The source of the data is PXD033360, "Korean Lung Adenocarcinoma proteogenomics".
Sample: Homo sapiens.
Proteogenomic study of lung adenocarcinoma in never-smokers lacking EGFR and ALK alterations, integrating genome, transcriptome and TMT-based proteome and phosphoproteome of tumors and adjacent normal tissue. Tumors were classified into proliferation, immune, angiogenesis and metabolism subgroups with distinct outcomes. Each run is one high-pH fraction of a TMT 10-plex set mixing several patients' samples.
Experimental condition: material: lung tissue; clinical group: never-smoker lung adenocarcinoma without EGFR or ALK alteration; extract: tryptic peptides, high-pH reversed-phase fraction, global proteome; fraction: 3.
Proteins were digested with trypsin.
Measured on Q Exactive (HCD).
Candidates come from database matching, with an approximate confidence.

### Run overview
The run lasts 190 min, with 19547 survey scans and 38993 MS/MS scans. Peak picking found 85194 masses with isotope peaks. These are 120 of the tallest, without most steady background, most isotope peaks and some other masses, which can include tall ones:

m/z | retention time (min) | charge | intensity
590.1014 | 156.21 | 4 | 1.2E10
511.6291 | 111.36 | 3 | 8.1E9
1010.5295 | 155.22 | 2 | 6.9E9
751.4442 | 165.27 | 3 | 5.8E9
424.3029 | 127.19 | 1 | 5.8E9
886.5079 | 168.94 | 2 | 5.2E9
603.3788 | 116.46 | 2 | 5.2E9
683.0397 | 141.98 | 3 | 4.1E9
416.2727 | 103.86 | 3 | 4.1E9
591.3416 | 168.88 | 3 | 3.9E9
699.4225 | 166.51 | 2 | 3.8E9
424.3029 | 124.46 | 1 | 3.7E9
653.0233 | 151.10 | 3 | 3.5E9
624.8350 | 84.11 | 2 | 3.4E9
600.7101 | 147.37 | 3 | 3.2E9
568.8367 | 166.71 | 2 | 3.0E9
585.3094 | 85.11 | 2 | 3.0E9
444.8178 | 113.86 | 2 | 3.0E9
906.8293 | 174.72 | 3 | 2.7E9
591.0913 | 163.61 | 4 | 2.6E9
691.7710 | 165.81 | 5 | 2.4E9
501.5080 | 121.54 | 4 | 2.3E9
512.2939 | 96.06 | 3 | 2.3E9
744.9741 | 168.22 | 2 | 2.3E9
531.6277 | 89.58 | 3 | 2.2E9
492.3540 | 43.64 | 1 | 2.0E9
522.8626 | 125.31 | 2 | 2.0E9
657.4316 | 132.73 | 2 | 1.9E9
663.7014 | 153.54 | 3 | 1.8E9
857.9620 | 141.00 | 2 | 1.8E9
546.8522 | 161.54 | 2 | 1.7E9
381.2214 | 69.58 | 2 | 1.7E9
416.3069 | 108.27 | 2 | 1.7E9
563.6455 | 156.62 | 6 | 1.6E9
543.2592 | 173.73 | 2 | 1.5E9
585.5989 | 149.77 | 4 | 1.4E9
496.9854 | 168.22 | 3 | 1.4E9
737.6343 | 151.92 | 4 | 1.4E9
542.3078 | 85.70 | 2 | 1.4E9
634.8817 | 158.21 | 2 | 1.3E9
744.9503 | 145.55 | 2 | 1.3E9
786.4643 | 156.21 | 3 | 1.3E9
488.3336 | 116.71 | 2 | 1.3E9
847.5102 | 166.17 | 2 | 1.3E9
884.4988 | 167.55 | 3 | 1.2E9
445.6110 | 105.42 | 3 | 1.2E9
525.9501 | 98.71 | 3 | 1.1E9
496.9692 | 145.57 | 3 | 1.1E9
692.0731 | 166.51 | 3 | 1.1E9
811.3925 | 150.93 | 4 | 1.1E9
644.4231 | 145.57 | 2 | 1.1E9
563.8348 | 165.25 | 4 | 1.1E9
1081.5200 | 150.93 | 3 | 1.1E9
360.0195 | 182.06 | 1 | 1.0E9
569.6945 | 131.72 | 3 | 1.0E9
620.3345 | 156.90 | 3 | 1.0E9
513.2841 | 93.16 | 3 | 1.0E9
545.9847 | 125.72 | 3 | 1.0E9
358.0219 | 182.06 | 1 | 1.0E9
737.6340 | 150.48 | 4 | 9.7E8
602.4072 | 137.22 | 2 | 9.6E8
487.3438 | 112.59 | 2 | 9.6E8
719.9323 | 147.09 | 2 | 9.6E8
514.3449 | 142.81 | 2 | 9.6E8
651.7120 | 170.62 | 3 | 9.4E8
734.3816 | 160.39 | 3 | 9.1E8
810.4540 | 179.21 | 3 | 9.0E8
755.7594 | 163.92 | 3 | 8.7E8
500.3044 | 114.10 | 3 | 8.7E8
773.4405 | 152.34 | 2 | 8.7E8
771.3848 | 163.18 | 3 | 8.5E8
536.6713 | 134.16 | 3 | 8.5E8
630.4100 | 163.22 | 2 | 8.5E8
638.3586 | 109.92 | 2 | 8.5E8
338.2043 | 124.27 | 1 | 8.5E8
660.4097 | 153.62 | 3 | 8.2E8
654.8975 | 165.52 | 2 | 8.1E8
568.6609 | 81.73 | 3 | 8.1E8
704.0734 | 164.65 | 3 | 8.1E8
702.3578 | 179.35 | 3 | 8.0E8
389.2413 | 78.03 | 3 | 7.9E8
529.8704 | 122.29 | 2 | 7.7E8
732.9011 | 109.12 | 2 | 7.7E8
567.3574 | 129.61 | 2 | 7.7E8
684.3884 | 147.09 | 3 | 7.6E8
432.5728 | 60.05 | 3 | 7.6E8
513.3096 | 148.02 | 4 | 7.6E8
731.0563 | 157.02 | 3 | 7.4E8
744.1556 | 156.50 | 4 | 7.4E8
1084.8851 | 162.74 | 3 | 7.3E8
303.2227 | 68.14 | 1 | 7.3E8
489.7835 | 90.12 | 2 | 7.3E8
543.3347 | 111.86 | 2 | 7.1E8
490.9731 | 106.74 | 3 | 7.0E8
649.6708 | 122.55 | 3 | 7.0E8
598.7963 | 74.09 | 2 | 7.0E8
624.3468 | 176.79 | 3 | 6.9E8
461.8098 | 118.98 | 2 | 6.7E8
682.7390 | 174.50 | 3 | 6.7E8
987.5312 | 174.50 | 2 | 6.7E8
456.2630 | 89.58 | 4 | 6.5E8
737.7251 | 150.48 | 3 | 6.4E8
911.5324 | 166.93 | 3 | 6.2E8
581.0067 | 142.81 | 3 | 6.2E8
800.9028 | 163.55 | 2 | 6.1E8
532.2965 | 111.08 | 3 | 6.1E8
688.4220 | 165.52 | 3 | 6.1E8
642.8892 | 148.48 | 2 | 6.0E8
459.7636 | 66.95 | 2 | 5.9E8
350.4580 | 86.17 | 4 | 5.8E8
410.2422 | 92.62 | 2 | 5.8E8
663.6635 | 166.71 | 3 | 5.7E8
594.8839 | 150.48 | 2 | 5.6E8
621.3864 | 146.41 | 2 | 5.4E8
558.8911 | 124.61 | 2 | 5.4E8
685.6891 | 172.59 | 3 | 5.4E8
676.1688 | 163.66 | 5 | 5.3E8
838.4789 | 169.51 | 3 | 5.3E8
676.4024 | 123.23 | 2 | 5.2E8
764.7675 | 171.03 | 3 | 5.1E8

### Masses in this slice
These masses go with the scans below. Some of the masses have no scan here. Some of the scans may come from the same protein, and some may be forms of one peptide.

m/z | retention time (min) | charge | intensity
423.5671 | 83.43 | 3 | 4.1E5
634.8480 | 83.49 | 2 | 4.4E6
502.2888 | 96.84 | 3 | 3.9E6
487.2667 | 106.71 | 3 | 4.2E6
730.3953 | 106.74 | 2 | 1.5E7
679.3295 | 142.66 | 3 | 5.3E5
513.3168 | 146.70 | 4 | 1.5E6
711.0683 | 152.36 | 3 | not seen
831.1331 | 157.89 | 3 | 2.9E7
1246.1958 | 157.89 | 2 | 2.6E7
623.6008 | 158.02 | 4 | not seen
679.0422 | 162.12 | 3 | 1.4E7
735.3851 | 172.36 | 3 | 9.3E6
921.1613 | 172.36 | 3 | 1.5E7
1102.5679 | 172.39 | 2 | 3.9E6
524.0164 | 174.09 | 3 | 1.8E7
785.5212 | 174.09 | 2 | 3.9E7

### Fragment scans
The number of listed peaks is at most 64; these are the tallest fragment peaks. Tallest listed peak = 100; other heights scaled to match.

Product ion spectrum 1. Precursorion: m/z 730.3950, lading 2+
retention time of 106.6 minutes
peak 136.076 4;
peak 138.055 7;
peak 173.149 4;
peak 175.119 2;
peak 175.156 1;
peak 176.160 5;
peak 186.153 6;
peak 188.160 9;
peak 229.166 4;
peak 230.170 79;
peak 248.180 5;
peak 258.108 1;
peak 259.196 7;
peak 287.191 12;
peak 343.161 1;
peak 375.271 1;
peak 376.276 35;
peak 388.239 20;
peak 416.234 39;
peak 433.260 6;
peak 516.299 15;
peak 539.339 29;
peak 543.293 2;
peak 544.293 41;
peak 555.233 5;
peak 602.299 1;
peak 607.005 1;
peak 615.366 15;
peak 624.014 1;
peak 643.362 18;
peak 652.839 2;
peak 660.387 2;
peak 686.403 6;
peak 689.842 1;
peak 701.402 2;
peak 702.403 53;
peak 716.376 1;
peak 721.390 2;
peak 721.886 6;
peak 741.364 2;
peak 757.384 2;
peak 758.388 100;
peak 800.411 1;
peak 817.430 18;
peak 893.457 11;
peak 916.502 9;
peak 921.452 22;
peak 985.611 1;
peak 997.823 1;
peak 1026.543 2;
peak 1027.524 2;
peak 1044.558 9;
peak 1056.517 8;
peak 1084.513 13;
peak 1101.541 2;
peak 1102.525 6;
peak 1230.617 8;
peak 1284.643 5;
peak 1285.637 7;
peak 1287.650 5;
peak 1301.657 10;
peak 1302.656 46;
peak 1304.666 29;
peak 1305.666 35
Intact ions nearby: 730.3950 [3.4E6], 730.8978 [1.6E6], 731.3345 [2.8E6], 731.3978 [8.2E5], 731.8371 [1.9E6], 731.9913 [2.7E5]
Identified fragments:
y1+ 376.276
y2+ 539.339
y3+ 702.403
y4+ 817.430
b1+ 287.191
b4+ 643.362
b5+ 758.388
b6+ 921.452
b7+ 1084.513
b5-NH3+ 741.364
a1+ 259.196
a4+ 615.366
a6+ 893.457
a7+ 1056.517
precursor-H2O++ 721.390
precursor-NH3++ 721.886
immonium Y 136.076
whole tag 230.170
Assignment: (tmt)-GLDQDYYK(tmt)
Conf.: good, 95%
Could also be: none close
From: Protein sel-1 homolog 2 (SEL1L2, Q5TEA6)

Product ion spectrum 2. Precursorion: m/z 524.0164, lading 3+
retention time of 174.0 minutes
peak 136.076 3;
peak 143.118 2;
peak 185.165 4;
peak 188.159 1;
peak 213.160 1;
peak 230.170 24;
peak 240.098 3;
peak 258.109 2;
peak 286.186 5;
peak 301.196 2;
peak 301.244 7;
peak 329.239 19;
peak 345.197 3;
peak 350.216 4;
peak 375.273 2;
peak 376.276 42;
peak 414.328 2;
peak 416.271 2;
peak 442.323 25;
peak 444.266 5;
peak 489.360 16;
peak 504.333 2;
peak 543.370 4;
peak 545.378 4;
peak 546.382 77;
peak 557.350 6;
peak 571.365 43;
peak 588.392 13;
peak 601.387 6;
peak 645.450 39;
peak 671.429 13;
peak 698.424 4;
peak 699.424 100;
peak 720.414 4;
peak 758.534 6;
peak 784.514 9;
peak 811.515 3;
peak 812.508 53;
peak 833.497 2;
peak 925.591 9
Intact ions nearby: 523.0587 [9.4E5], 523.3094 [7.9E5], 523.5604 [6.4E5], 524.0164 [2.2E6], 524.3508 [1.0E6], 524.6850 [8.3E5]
Identified fragments:
y1+ 376.276
y2+ 489.360
y3+ 546.382
y4+ 645.450
y5+ 758.534
b1+ 329.239
b2+ 442.323
b3+ 571.365
b4+ 699.424
b5+ 812.508
b6+ 925.591
a1+ 301.244
a2+ 414.328
a3+ 543.370
a4+ 671.429
a5+ 784.514
LV-CO internal 185.165
LV internal 213.160
EQ-H2O internal 240.098
EQ internal 258.109
whole tag 230.170
Assignment: (tmt)-VIEQLLVGLK(tmt)
Conf.: firm, 99%
Could also be: none close
From: Tubulin-specific chaperone D (TBCD, Q9BTW9)

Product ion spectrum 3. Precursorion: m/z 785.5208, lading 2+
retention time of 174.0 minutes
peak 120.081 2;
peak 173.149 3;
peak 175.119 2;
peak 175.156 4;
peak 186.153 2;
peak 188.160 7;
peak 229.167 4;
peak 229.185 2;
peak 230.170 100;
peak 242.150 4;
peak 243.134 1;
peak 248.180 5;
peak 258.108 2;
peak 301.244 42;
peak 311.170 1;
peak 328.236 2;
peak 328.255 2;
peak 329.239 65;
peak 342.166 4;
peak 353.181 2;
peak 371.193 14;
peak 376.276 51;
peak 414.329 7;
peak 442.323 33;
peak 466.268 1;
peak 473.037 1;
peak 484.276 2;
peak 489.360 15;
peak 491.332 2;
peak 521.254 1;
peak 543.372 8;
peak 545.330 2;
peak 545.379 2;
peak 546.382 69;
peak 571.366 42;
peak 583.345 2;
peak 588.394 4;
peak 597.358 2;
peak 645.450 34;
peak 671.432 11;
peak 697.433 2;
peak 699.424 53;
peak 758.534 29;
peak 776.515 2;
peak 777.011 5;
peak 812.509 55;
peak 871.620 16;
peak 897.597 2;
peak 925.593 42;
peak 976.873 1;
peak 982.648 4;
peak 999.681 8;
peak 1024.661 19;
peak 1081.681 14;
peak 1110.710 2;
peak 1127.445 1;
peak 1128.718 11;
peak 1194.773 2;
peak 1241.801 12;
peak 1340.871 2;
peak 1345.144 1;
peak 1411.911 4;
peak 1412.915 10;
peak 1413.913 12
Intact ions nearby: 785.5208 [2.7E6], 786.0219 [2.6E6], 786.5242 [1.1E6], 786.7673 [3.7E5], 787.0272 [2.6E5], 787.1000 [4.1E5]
The same neutral mass as scan 2, in a different charge state and at about the same time. Shared peaks include scan 2's b4+, b5+, b6+, y1+, y2+, y3+, y4+ and y5+.
Identified fragments:
y1+ 376.276
y2+ 489.360
y3+ 546.382
y4+ 645.450
y5+ 758.534
y6+ 871.620
y7+ 999.681
y8+ 1128.718
y9+ 1241.801
b1+ 329.239
b2+ 442.323
b3+ 571.366
b4+ 699.424
b5+ 812.509
b6+ 925.593
b7+ 1024.661
b8+ 1081.681
b9+ 1194.773
y7-NH3+ 982.648
y8-H2O+ 1110.710
a1+ 301.244
a2+ 414.329
a3+ 543.372
a4+ 671.432
a6+ 897.597
precursor-H2O++ 776.515
precursor-NH3++ 777.011
QL internal 242.150
IE internal 243.134
EQ internal 258.108
IEQ-H2O internal 353.181
IEQ internal 371.193
IEQL internal 484.276
whole tag 230.170
Assignment: (tmt)-VIEQLLVGLK(tmt)
Conf.: firm, 99%
Could also be: none close
From: Tubulin-specific chaperone D (TBCD, Q9BTW9)

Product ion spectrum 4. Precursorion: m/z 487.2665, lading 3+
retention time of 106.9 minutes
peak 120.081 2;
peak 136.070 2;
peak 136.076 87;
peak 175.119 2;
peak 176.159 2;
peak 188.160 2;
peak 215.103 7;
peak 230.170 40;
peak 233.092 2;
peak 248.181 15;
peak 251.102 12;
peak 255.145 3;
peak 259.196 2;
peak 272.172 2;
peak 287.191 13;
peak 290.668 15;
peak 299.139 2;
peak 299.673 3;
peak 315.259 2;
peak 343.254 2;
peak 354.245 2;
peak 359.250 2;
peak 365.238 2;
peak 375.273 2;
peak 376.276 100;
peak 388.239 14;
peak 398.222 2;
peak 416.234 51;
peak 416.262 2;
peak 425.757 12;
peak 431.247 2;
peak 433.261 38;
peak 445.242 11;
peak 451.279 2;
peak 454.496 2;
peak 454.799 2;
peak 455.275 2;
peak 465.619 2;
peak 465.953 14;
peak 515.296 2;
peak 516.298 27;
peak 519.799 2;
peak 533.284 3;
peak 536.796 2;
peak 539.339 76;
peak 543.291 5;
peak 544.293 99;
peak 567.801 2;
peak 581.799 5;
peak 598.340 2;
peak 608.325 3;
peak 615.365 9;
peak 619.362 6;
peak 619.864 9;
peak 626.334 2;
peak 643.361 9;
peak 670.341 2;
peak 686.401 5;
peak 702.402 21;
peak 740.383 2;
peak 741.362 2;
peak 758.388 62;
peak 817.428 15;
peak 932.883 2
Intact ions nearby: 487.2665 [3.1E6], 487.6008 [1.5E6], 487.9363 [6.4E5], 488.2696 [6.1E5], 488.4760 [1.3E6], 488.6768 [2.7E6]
Same neutral mass as scan 1, in a different charge state and at about the same time. The peaks in common include scan 1's b1+, b4+, b5+, y1+, y2+, y3+ and y4+.
Identified fragments:
y1+ 376.276
y2+ 539.339
y3+ 702.402
y4+ 817.428
b1+ 287.191
b4+ 643.361
b5+ 758.388
y1-NH3+ 359.250
b4-NH3+ 626.334
b5-H2O+ 740.383
b5-NH3+ 741.362
a1+ 259.196
a4+ 615.365
immonium Y 136.076
whole tag 230.170
Assignment: (tmt)-GLDQDYYK(tmt)
Conf.: firm, 99%
Could also be: none close
From: Protein sel-1 homolog 2 (SEL1L2, Q5TEA6)

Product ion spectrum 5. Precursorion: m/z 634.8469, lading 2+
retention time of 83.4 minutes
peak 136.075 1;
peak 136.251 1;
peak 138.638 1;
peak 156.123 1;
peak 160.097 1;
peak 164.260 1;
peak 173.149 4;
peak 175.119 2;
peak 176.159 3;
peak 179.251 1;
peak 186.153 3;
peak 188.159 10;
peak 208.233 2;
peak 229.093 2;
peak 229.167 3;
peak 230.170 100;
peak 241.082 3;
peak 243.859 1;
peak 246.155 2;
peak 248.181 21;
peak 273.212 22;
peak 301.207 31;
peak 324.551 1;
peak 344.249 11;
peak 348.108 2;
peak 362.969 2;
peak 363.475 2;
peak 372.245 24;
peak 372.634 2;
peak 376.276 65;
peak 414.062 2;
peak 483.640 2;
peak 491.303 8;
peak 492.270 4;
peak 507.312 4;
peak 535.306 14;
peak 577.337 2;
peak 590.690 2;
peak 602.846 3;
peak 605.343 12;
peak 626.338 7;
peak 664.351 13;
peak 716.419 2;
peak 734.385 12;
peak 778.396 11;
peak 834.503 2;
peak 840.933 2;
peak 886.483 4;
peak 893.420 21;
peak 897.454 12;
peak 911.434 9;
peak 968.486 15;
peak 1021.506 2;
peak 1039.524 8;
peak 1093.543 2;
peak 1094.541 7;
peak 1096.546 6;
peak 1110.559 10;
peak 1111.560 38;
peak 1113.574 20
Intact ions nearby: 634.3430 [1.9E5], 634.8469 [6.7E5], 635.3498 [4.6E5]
Identified fragments:
y1+ 376.276
y2+ 491.303
y3+ 605.343
y4+ 734.385
y5+ 897.454
y6+ 968.486
b1+ 301.207
b2+ 372.245
b3+ 535.306
b4+ 664.351
b5+ 778.396
b6+ 893.420
a1+ 273.212
a2+ 344.249
a3+ 507.312
precursor-NH3++ 626.338
immonium Y 136.075
whole tag 230.170
Assignment: (tmt)-AAYENDK(tmt)
Conf.: firm, 99%
Could also be: none close
From: Cytochrome b-c1 complex subunit 8 (UQCRQ, O14949)

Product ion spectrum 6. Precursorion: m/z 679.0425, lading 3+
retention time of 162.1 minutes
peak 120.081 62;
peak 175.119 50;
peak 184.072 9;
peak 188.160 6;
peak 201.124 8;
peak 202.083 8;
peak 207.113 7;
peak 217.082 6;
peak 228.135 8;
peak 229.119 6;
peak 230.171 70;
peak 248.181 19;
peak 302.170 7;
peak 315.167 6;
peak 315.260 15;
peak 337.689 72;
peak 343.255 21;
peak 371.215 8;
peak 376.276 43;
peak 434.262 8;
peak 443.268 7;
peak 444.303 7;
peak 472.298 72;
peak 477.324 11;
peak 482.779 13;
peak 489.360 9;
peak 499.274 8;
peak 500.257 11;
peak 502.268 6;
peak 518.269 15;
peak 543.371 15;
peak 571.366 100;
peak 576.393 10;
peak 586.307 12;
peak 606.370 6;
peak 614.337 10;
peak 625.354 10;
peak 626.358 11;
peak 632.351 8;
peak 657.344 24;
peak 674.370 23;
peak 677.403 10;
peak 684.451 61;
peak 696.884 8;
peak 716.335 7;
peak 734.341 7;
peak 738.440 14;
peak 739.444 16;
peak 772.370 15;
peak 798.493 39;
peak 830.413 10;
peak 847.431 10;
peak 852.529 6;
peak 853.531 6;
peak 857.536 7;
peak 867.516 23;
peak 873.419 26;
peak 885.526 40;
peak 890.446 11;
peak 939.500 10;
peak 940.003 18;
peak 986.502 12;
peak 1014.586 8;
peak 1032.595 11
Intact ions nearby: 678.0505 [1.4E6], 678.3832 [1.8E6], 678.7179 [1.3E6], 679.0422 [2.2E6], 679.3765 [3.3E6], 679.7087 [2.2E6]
Identified fragments:
y1+ 175.119
y5++ 302.170
y6+ 674.370
y6++ 337.689
y8+ 890.446
y9++ 502.268
b1+ 343.255
b2+ 472.298
b3+ 571.366
b4+ 684.451
b5+ 798.493
b6+ 885.526
b7+ 1032.595
y3-NH3+ 371.215
y4-NH3+ 499.274
y5-NH3+ 586.307
y6-NH3+ 657.344
y7-NH3+ 772.370
y8-NH3+ 873.419
y9-NH3+ 986.502
b6-H2O+ 867.516
b7-H2O+ 1014.586
a1+ 315.260
a2+ 444.303
a3+ 543.371
a6+ 857.536
NS-H2O internal 184.072
EV-CO internal 201.124
NS internal 202.083
TD internal 217.082
IN internal 228.135
EV internal 229.119
INS internal 315.167
immonium F 120.081
whole tag 230.171
Assignment: (tmt)-LEVINSFLTDASQGRR
Conf.: firm, 99%
Could also be: none close
From: Protein LRATD2 (LRATD2, Q96KN1)

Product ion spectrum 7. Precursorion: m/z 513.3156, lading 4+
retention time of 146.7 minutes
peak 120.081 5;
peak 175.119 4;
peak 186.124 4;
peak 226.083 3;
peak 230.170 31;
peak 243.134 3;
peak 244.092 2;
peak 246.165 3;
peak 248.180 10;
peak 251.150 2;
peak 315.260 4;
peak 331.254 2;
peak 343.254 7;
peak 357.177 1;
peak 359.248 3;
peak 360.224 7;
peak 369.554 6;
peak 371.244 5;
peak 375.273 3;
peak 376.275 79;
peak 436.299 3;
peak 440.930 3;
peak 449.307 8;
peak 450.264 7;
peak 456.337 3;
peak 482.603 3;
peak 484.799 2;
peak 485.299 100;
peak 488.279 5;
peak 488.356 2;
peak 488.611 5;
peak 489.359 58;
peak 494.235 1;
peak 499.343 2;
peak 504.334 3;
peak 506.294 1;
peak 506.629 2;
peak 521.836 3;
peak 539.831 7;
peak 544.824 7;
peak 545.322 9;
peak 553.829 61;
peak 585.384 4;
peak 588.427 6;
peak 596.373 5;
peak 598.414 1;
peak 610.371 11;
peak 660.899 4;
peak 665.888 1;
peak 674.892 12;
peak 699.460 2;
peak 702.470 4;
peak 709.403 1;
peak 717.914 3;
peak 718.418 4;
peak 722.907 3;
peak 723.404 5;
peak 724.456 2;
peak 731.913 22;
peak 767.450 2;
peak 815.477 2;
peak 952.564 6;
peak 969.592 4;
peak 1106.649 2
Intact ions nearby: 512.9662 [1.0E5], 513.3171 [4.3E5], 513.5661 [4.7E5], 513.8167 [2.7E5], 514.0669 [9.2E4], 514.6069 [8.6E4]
Identified fragments:
y1+ 376.275
y2+ 489.359
y3+ 588.427
y4+ 702.470
b1+ 343.254
b2+ 456.337
b3+ 585.384
b4++ 371.244
b6+ 969.592
b6++ 485.299
b7+ 1106.649
b7++ 553.829
b7+++ 369.554
b8++ 610.371
b9++ 674.892
b9+++ 450.264
b10++ 731.913
b10+++ 488.279
y1-NH3+ 359.248
b4-NH3+ 724.456
b6-NH3+ 952.564
b7-H2O++ 544.824
b9-H2O++ 665.888
b10-H2O++ 722.907
b10-NH3++ 723.404
a1+ 315.260
EN-H2O internal 226.083
IE internal 243.134
EN internal 244.092
HL internal 251.150
LEN internal 357.177
HLEN internal 494.235
whole tag 230.170
b10+++ iso1 488.611
b7-H2O++ iso1 545.322
Assignment: (tmt)-IIERLDHLENVIK(tmt)
Conf.: firm, 99%
Could also be: none close
From: Polypeptide N-acetylgalactosaminyltransferase 18 (GALNT18, Q6P9A2)

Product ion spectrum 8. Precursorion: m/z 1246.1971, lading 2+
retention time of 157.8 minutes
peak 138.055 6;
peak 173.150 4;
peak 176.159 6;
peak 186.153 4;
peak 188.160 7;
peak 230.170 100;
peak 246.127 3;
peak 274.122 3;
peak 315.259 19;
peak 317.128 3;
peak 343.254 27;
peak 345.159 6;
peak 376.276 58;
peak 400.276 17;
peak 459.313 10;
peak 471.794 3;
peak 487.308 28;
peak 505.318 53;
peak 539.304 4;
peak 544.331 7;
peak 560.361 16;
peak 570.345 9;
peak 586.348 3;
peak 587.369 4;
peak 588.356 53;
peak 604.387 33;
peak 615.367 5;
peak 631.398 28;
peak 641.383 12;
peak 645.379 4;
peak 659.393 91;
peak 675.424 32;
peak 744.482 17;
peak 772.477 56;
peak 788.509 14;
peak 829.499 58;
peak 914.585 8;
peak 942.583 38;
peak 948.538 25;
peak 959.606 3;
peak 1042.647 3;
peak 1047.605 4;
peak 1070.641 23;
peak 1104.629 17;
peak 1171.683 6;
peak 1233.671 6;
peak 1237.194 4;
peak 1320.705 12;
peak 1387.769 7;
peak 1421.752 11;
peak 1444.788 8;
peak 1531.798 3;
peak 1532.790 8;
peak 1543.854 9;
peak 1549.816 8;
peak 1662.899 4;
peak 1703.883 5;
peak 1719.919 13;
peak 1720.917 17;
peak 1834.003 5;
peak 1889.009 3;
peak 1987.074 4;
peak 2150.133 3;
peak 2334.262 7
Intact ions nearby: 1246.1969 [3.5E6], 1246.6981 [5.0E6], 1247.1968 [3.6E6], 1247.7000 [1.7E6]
Identified fragments:
y1+ 376.276
y2+ 505.318
y3+ 604.387
y4+ 675.424
y5+ 788.509
y6+ 948.538
y7+ 1047.605
y8+ 1104.629
y9+ 1233.671
y10+ 1320.705
y11+ 1421.752
y12+ 1549.816
y13+ 1662.899
y14+ 1719.919
b1+ 343.254
b2+ 400.276
b3+ 487.308
b4+ 588.356
b5+ 659.393
b6+ 772.477
b7+ 829.499
b8+ 942.583
b9+ 1070.641
b10+ 1171.683
b12+ 1387.769
b13+ 1444.788
b14+ 1543.854
b15+ 1703.883
b18+ 1987.074
y12-H2O+ 1531.798
y12-NH3+ 1532.790
b4-H2O+ 570.345
b5-H2O+ 641.383
a1+ 315.259
a3+ 459.313
a4+ 560.361
a5+ 631.398
a6+ 744.482
a8+ 914.585
a9+ 1042.647
precursor-H2O++ 1237.194
C(cam)L-CO internal 246.127
C(cam)L internal 274.122
GVC(cam) internal 317.128
C(cam)LA internal 345.159
whole tag 230.170
y14+ iso1 1720.917
Assignment: (tmt)-LGSTAIGIQTSEGVC(cam)LAVEK(tmt)
Conf.: firm, 99%
Could also be: none close
From: Proteasome subunit alpha type-5 (PSMA5, P28066)

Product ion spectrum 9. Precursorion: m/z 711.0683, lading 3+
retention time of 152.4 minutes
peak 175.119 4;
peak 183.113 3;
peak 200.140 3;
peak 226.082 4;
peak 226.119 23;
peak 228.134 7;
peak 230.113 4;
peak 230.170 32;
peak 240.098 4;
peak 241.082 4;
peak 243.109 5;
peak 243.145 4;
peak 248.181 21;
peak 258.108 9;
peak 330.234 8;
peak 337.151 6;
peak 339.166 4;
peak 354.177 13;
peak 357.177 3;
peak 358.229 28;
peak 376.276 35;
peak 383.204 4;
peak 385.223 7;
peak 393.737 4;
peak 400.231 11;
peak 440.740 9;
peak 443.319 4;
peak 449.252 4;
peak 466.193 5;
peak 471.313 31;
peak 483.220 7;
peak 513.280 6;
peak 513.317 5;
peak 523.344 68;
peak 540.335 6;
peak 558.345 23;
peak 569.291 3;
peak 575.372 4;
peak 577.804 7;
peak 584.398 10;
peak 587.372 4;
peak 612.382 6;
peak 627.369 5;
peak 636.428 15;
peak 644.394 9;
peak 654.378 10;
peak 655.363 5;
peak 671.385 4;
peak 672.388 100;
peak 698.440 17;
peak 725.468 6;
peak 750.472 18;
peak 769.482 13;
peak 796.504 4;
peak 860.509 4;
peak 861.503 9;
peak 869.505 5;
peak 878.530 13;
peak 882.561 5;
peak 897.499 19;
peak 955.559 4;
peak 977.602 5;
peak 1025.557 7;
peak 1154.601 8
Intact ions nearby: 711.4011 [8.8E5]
Identified fragments:
y1+ 376.276
y2+ 523.344
y3+ 636.428
y4+ 750.472
y5+ 878.530
y6+ 977.602
b1+ 358.229
b2+ 471.313
b3+ 558.345
b4+ 672.388
b6+ 897.499
b7+ 1025.557
b8+ 1154.601
y5-NH3+ 861.503
b3-H2O+ 540.335
b4-H2O+ 654.378
b4-NH3+ 655.363
a1+ 330.234
a2+ 443.319
a4+ 644.394
a6+ 869.505
VQ-CO internal 200.140
PQ internal 226.119
VQ internal 228.134
QE-CO internal 230.113
QE-H2O internal 240.098
QN internal 243.109
QE internal 258.108
QEV-H2O internal 339.166
PQQ internal 354.177
QEV internal 357.177
PQQE internal 483.220
whole tag 230.170
Assignment: (tmt)-QLSNPQQEVQNIFK(tmt)
Conf.: firm, 99%
Could also be: none close
From: AP-2 complex subunit alpha-2 (AP2A2, O94973)

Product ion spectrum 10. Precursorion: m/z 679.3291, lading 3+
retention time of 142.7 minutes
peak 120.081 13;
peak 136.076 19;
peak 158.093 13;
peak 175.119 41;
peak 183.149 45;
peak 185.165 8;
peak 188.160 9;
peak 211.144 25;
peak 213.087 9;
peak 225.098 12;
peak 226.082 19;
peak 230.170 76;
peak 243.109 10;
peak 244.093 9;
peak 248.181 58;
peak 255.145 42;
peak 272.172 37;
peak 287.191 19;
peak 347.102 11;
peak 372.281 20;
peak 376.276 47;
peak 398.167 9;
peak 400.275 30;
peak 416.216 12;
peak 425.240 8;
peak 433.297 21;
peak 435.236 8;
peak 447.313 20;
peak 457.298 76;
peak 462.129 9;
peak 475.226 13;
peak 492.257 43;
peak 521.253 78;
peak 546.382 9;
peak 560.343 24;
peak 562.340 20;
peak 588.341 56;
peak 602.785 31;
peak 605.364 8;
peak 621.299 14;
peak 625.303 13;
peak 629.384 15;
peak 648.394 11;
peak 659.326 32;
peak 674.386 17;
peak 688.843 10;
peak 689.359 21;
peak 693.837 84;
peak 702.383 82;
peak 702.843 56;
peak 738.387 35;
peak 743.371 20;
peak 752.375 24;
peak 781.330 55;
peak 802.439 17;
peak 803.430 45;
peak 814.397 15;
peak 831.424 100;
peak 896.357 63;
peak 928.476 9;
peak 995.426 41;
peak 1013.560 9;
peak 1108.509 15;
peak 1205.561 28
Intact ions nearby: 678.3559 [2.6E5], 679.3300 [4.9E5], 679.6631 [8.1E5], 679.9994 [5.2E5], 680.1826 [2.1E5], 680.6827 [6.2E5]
Identified fragments:
y1+ 175.119
y2+ 272.172
y3+ 435.236
y4+ 492.257
y5+ 621.299
y6+ 781.330
y7+ 896.357
y8+ 995.426
y9+ 1108.509
y10+ 1205.561
b1+ 287.191
b2+ 400.275
b3+ 457.298
b4+ 588.341
b5+ 702.383
b6+ 831.424
b7+ 928.476
y1-NH3+ 158.093
y2-NH3+ 255.145
y4-NH3+ 475.226
b6-NH3+ 814.397
a2+ 372.281
a4+ 560.343
a5+ 674.386
a6+ 803.430
PL-CO internal 183.149
PL internal 211.144
NE-H2O internal 226.082
NE internal 244.093
C(cam)EG internal 347.102
PLVD internal 425.240
DC(cam)EG internal 462.129
immonium Y 136.076
whole tag 230.170
Assignment: (tmt)-GIGMNEPLVDC(cam)EGYPR
Conf.: firm, 99%
Could also be: none close
From: 26S proteasome non-ATPase regulatory subunit 9 (PSMD9, O00233)

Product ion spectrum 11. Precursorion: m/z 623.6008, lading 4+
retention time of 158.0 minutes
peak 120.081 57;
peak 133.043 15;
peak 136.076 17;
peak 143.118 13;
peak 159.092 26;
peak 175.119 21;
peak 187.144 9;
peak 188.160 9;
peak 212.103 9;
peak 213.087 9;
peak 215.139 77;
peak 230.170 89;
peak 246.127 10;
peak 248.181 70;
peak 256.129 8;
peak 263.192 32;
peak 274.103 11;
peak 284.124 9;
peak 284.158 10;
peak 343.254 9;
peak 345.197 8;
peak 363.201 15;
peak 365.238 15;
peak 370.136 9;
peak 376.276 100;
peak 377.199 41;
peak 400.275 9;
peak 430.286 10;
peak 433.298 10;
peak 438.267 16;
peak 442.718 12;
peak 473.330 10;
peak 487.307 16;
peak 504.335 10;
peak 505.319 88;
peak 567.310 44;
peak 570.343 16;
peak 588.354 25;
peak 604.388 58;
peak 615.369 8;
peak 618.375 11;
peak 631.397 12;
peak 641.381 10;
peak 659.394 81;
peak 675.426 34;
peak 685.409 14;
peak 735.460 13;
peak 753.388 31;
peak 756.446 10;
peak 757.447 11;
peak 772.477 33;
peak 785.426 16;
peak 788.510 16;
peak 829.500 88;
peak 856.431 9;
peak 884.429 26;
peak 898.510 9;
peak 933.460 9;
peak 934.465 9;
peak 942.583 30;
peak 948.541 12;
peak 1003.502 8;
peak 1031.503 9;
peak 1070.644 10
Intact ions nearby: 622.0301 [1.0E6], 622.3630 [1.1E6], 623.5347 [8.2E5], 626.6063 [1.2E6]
Same neutral mass as scan 8, at another charge and at about the same time. The peaks in common include scan 8's b8+, b9+, y1+, y2+, y3+, y4+, y5+ and y6+.
Identified fragments:
y1+ 376.276
y2+ 505.319
y3+ 604.388
y4+ 675.426
y5+ 788.510
y6+ 948.541
b1+ 343.254
b2+ 400.275
b3+ 487.307
b4+ 588.354
b5+ 659.394
b6+ 772.477
b7+ 829.500
b8+ 942.583
b9+ 1070.644
b4-H2O+ 570.343
b5-H2O+ 641.381
a5+ 631.397
SEG internal 274.103
immonium C(cam) 133.043
whole tag 230.170
Assignment: (tmt)-LGSTAIGIQTSEGVC(cam)LAVEK(tmt)
Conf.: firm, 99%
Could also be: none close
From: Proteasome subunit alpha type-5 (PSMA5, P28066)

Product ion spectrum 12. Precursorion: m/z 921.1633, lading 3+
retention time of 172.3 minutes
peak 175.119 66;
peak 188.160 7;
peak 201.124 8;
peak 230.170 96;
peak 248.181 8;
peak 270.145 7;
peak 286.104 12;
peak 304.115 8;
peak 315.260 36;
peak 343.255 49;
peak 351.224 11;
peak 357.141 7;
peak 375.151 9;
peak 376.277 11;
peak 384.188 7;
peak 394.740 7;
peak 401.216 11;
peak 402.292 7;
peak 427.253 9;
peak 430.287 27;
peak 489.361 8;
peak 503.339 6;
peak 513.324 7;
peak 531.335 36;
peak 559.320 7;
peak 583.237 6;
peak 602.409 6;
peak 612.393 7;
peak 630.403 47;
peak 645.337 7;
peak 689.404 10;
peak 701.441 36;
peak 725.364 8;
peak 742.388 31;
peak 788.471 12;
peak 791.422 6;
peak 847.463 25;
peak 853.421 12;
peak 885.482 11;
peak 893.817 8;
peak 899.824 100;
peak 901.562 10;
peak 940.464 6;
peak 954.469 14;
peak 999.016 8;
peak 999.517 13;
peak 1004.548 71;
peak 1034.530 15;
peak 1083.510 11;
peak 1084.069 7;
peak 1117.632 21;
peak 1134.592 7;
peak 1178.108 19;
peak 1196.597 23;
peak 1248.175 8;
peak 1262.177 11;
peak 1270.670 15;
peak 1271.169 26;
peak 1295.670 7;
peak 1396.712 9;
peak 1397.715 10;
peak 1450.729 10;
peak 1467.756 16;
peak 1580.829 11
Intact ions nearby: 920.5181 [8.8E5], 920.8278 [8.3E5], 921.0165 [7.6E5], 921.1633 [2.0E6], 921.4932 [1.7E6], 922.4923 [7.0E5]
Identified fragments:
y1+ 175.119
y3+ 401.216
y5+ 645.337
y6+ 742.388
b1+ 343.255
b2+ 430.287
b3+ 531.335
b4+ 630.403
b5+ 701.441
b6+ 788.471
b8+ 1004.548
b9+ 1117.632
y3-NH3+ 384.188
y6-NH3+ 725.364
y8-CH4SO+ 954.469
y9-CH4SO+ 1083.510
y10-CH4SO+ 1196.597
y11-CH4SO+ 1295.670
y12-CH4SO+ 1396.712
y13-CH4SO+ 1467.756
y14-CH4SO+ 1580.829
b3-H2O+ 513.324
b4-H2O+ 612.393
a1+ 315.260
a2+ 402.292
a3+ 503.339
a4+ 602.409
precursor-CH4SO+++ 899.824
TV internal 201.124
STD-H2O internal 286.104
STD internal 304.115
ASTD internal 375.151
whole tag 230.170
y12-CH4SO+ iso1 1397.715
Assignment: (tmt)-LSTVASTDILATVLEEM(ox)PPFPER
Conf.: good, 90%
Could also be: none close
From: AP-2 complex subunit alpha-2 (AP2A2, O94973)

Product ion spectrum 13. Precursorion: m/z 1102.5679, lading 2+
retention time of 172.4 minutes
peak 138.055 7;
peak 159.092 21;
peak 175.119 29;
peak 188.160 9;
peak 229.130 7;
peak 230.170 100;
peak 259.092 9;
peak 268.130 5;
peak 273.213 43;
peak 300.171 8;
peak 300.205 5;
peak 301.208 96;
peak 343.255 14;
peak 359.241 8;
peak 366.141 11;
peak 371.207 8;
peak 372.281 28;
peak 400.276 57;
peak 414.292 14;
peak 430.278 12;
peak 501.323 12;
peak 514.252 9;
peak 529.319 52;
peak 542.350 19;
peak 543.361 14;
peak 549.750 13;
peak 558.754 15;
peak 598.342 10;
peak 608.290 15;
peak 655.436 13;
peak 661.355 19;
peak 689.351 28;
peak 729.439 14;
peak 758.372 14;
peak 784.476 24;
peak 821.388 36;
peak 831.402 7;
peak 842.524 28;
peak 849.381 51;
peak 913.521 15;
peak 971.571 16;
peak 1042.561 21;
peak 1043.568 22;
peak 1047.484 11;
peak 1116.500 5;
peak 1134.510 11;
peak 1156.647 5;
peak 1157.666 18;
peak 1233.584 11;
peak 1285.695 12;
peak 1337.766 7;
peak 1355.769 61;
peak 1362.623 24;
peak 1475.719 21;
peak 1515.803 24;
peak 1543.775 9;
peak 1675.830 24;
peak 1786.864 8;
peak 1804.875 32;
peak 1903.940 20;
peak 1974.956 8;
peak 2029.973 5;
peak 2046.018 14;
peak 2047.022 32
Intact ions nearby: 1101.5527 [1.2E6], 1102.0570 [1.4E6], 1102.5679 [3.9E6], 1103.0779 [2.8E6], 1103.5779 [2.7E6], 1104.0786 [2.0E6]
Identified fragments:
y1+ 175.119
y3+ 359.241
y4+ 430.278
y5+ 543.361
y6+ 729.439
y7+ 842.524
y8+ 971.571
y10+ 1157.666
y12+ 1355.769
y13+ 1515.803
y14+ 1675.830
y15+ 1804.875
y16+ 1903.940
b1+ 301.208
b2+ 400.276
b3+ 529.319
b4+ 689.351
b5+ 849.381
b7+ 1047.484
b8+ 1134.510
b9+ 1233.584
b10+ 1362.623
b11+ 1475.719
y2-NH3+ 229.130
y12-H2O+ 1337.766
y15-H2O+ 1786.864
b8-H2O+ 1116.500
a1+ 273.213
a2+ 372.281
a3+ 501.323
a4+ 661.355
a5+ 821.388
LW internal 300.171
WLA internal 371.207
PTSVE internal 514.252
immonium W 159.092
whole tag 230.170
Assignment: (tmt)-AVEC(cam)C(cam)PTSVELWLALAR
Conf.: good, 90%
Could also be: none close
From: Pre-mRNA-processing factor 6 (PRPF6, O94906)

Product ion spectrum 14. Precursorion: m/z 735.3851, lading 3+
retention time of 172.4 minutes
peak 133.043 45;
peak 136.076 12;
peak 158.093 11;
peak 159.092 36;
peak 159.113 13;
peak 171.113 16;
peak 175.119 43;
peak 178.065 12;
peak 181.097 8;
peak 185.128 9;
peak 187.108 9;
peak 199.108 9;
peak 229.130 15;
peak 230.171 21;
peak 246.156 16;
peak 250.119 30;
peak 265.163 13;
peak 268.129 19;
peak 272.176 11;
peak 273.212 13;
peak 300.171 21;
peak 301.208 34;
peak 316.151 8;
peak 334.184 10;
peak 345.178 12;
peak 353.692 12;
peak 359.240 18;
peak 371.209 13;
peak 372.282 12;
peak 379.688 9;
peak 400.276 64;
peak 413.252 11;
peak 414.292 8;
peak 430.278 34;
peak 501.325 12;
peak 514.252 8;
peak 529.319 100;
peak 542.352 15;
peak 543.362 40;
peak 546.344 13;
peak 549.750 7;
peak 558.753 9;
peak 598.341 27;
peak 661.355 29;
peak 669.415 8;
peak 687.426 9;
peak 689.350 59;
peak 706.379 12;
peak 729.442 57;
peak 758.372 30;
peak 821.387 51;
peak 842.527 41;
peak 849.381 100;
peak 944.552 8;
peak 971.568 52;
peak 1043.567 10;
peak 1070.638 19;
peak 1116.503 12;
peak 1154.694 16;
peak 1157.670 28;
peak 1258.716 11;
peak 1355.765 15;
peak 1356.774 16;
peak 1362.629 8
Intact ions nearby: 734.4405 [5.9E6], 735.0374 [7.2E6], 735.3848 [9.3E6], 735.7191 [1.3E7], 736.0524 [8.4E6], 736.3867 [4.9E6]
The same neutral mass as scan 13, in a different charge state and at about the same time. Shared peaks include scan 13's y3+, y4+, y5+, y6+, y7+, y8+, y10+ and y12+.
Identified fragments:
y1+ 175.119
y2+ 246.156
y3+ 359.240
y4+ 430.278
y5+ 543.362
y6+ 729.442
y7+ 842.527
y8+ 971.568
y9+ 1070.638
y10+ 1157.670
y11+ 1258.716
y12+ 1355.765
b1+ 301.208
b2+ 400.276
b3+ 529.319
b4+ 689.350
b5+ 849.381
b10+ 1362.629
y1-NH3+ 158.093
y2-NH3+ 229.130
y4-NH3+ 413.252
b8-H2O+ 1116.503
a1+ 273.212
a2+ 372.282
a3+ 501.325
a4+ 661.355
a5+ 821.387
SV-CO internal 159.113
PT-CO internal 171.113
PT-H2O internal 181.097
LA internal 185.128
SV internal 187.108
PT internal 199.108
LW-CO internal 272.176
LW internal 300.171
SVE internal 316.151
WLA internal 371.209
PTSVE internal 514.252
immonium C(cam) 133.043
immonium W 159.092
whole tag 230.171
y12+ iso1 1356.774
Assignment: (tmt)-AVEC(cam)C(cam)PTSVELWLALAR
Conf.: firm, 99%
Could also be: none close
From: Pre-mRNA-processing factor 6 (PRPF6, O94906)

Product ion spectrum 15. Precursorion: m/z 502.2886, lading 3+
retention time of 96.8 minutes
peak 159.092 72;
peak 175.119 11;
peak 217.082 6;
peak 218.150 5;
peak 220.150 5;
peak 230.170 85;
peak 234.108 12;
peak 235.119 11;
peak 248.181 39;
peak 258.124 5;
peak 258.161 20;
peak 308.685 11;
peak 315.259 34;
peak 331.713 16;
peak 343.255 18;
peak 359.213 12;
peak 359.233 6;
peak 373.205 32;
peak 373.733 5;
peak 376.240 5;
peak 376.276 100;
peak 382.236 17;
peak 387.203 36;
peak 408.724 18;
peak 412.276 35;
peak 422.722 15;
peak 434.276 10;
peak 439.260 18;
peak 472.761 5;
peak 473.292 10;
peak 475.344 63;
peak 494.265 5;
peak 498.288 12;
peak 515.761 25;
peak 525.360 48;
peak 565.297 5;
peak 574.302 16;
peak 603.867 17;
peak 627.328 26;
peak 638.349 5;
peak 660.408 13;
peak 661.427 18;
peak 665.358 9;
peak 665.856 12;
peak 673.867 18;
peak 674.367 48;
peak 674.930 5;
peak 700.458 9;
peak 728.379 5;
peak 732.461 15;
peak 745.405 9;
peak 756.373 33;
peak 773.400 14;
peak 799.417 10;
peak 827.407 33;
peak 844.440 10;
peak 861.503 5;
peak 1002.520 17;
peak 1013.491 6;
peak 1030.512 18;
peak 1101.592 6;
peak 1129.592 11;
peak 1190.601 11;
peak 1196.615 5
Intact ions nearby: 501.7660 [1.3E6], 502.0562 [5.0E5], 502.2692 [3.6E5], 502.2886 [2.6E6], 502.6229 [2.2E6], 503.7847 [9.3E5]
Identified fragments:
y1+ 376.276
y2+ 475.344
y3+ 661.427
y4+ 732.461
y5+ 861.503
b1+ 359.213
b2++ 258.161
b4+ 773.400
b4++ 387.203
b5+ 844.440
b5++ 422.722
b6+ 1030.512
b6++ 515.761
b7+ 1129.592
b7++ 565.297
b2-NH3+ 498.288
b3-NH3+ 627.328
b4-NH3+ 756.373
b5-NH3+ 827.407
b6-NH3+ 1013.491
a4+ 745.405
a6+ 1002.520
a7+ 1101.592
AW internal 258.124
immonium W 159.092
whole tag 230.170
Assignment: (tmt)-EREEAWVK(tmt)
Conf.: firm, 99%
Could also be: none close
From: Serine/threonine-protein phosphatase 2A 56 kDa regulatory subunit gamma isoform (PPP2R5C, Q13362)

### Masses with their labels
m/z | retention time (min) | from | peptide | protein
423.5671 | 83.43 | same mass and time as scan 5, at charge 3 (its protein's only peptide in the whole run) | (tmt)-AAYENDK(tmt) | UQCRQ (rests on one peptide)
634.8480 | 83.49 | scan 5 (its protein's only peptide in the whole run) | (tmt)-AAYENDK(tmt) | UQCRQ (rests on one peptide)
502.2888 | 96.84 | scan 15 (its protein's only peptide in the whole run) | (tmt)-EREEAWVK(tmt) | PPP2R5C (rests on one peptide)
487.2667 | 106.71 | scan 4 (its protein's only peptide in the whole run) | (tmt)-GLDQDYYK(tmt) | SEL1L2 (rests on one peptide)
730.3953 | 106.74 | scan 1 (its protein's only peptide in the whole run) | (tmt)-GLDQDYYK(tmt) | SEL1L2 (rests on one peptide)
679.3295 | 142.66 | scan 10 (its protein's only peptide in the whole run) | (tmt)-GIGMNEPLVDC(cam)EGYPR | PSMD9 (rests on one peptide)
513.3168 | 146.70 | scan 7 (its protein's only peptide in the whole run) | (tmt)-IIERLDHLENVIK(tmt) | GALNT18 (rests on one peptide)
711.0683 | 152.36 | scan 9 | (tmt)-QLSNPQQEVQNIFK(tmt) | AP2A2
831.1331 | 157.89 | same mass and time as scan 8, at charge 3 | (tmt)-LGSTAIGIQTSEGVC(cam)LAVEK(tmt) | PSMA5
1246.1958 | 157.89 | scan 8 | (tmt)-LGSTAIGIQTSEGVC(cam)LAVEK(tmt) | PSMA5
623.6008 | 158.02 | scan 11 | (tmt)-LGSTAIGIQTSEGVC(cam)LAVEK(tmt) | PSMA5
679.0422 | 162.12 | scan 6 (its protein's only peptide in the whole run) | (tmt)-LEVINSFLTDASQGRR | LRATD2 (rests on one peptide)
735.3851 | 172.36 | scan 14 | (tmt)-AVEC(cam)C(cam)PTSVELWLALAR | PRPF6
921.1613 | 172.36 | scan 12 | (tmt)-LSTVASTDILATVLEEM(ox)PPFPER | AP2A2
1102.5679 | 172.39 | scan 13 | (tmt)-AVEC(cam)C(cam)PTSVELWLALAR | PRPF6
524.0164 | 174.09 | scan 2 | (tmt)-VIEQLLVGLK(tmt) | TBCD
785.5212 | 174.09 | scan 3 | (tmt)-VIEQLLVGLK(tmt) | TBCD

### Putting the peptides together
- Scans 9 and 12: 2 peptides of AP-2 complex subunit alpha-2 (AP2A2, O94973). These scans cover residues 585-607 and 843-856 of its 939 residues.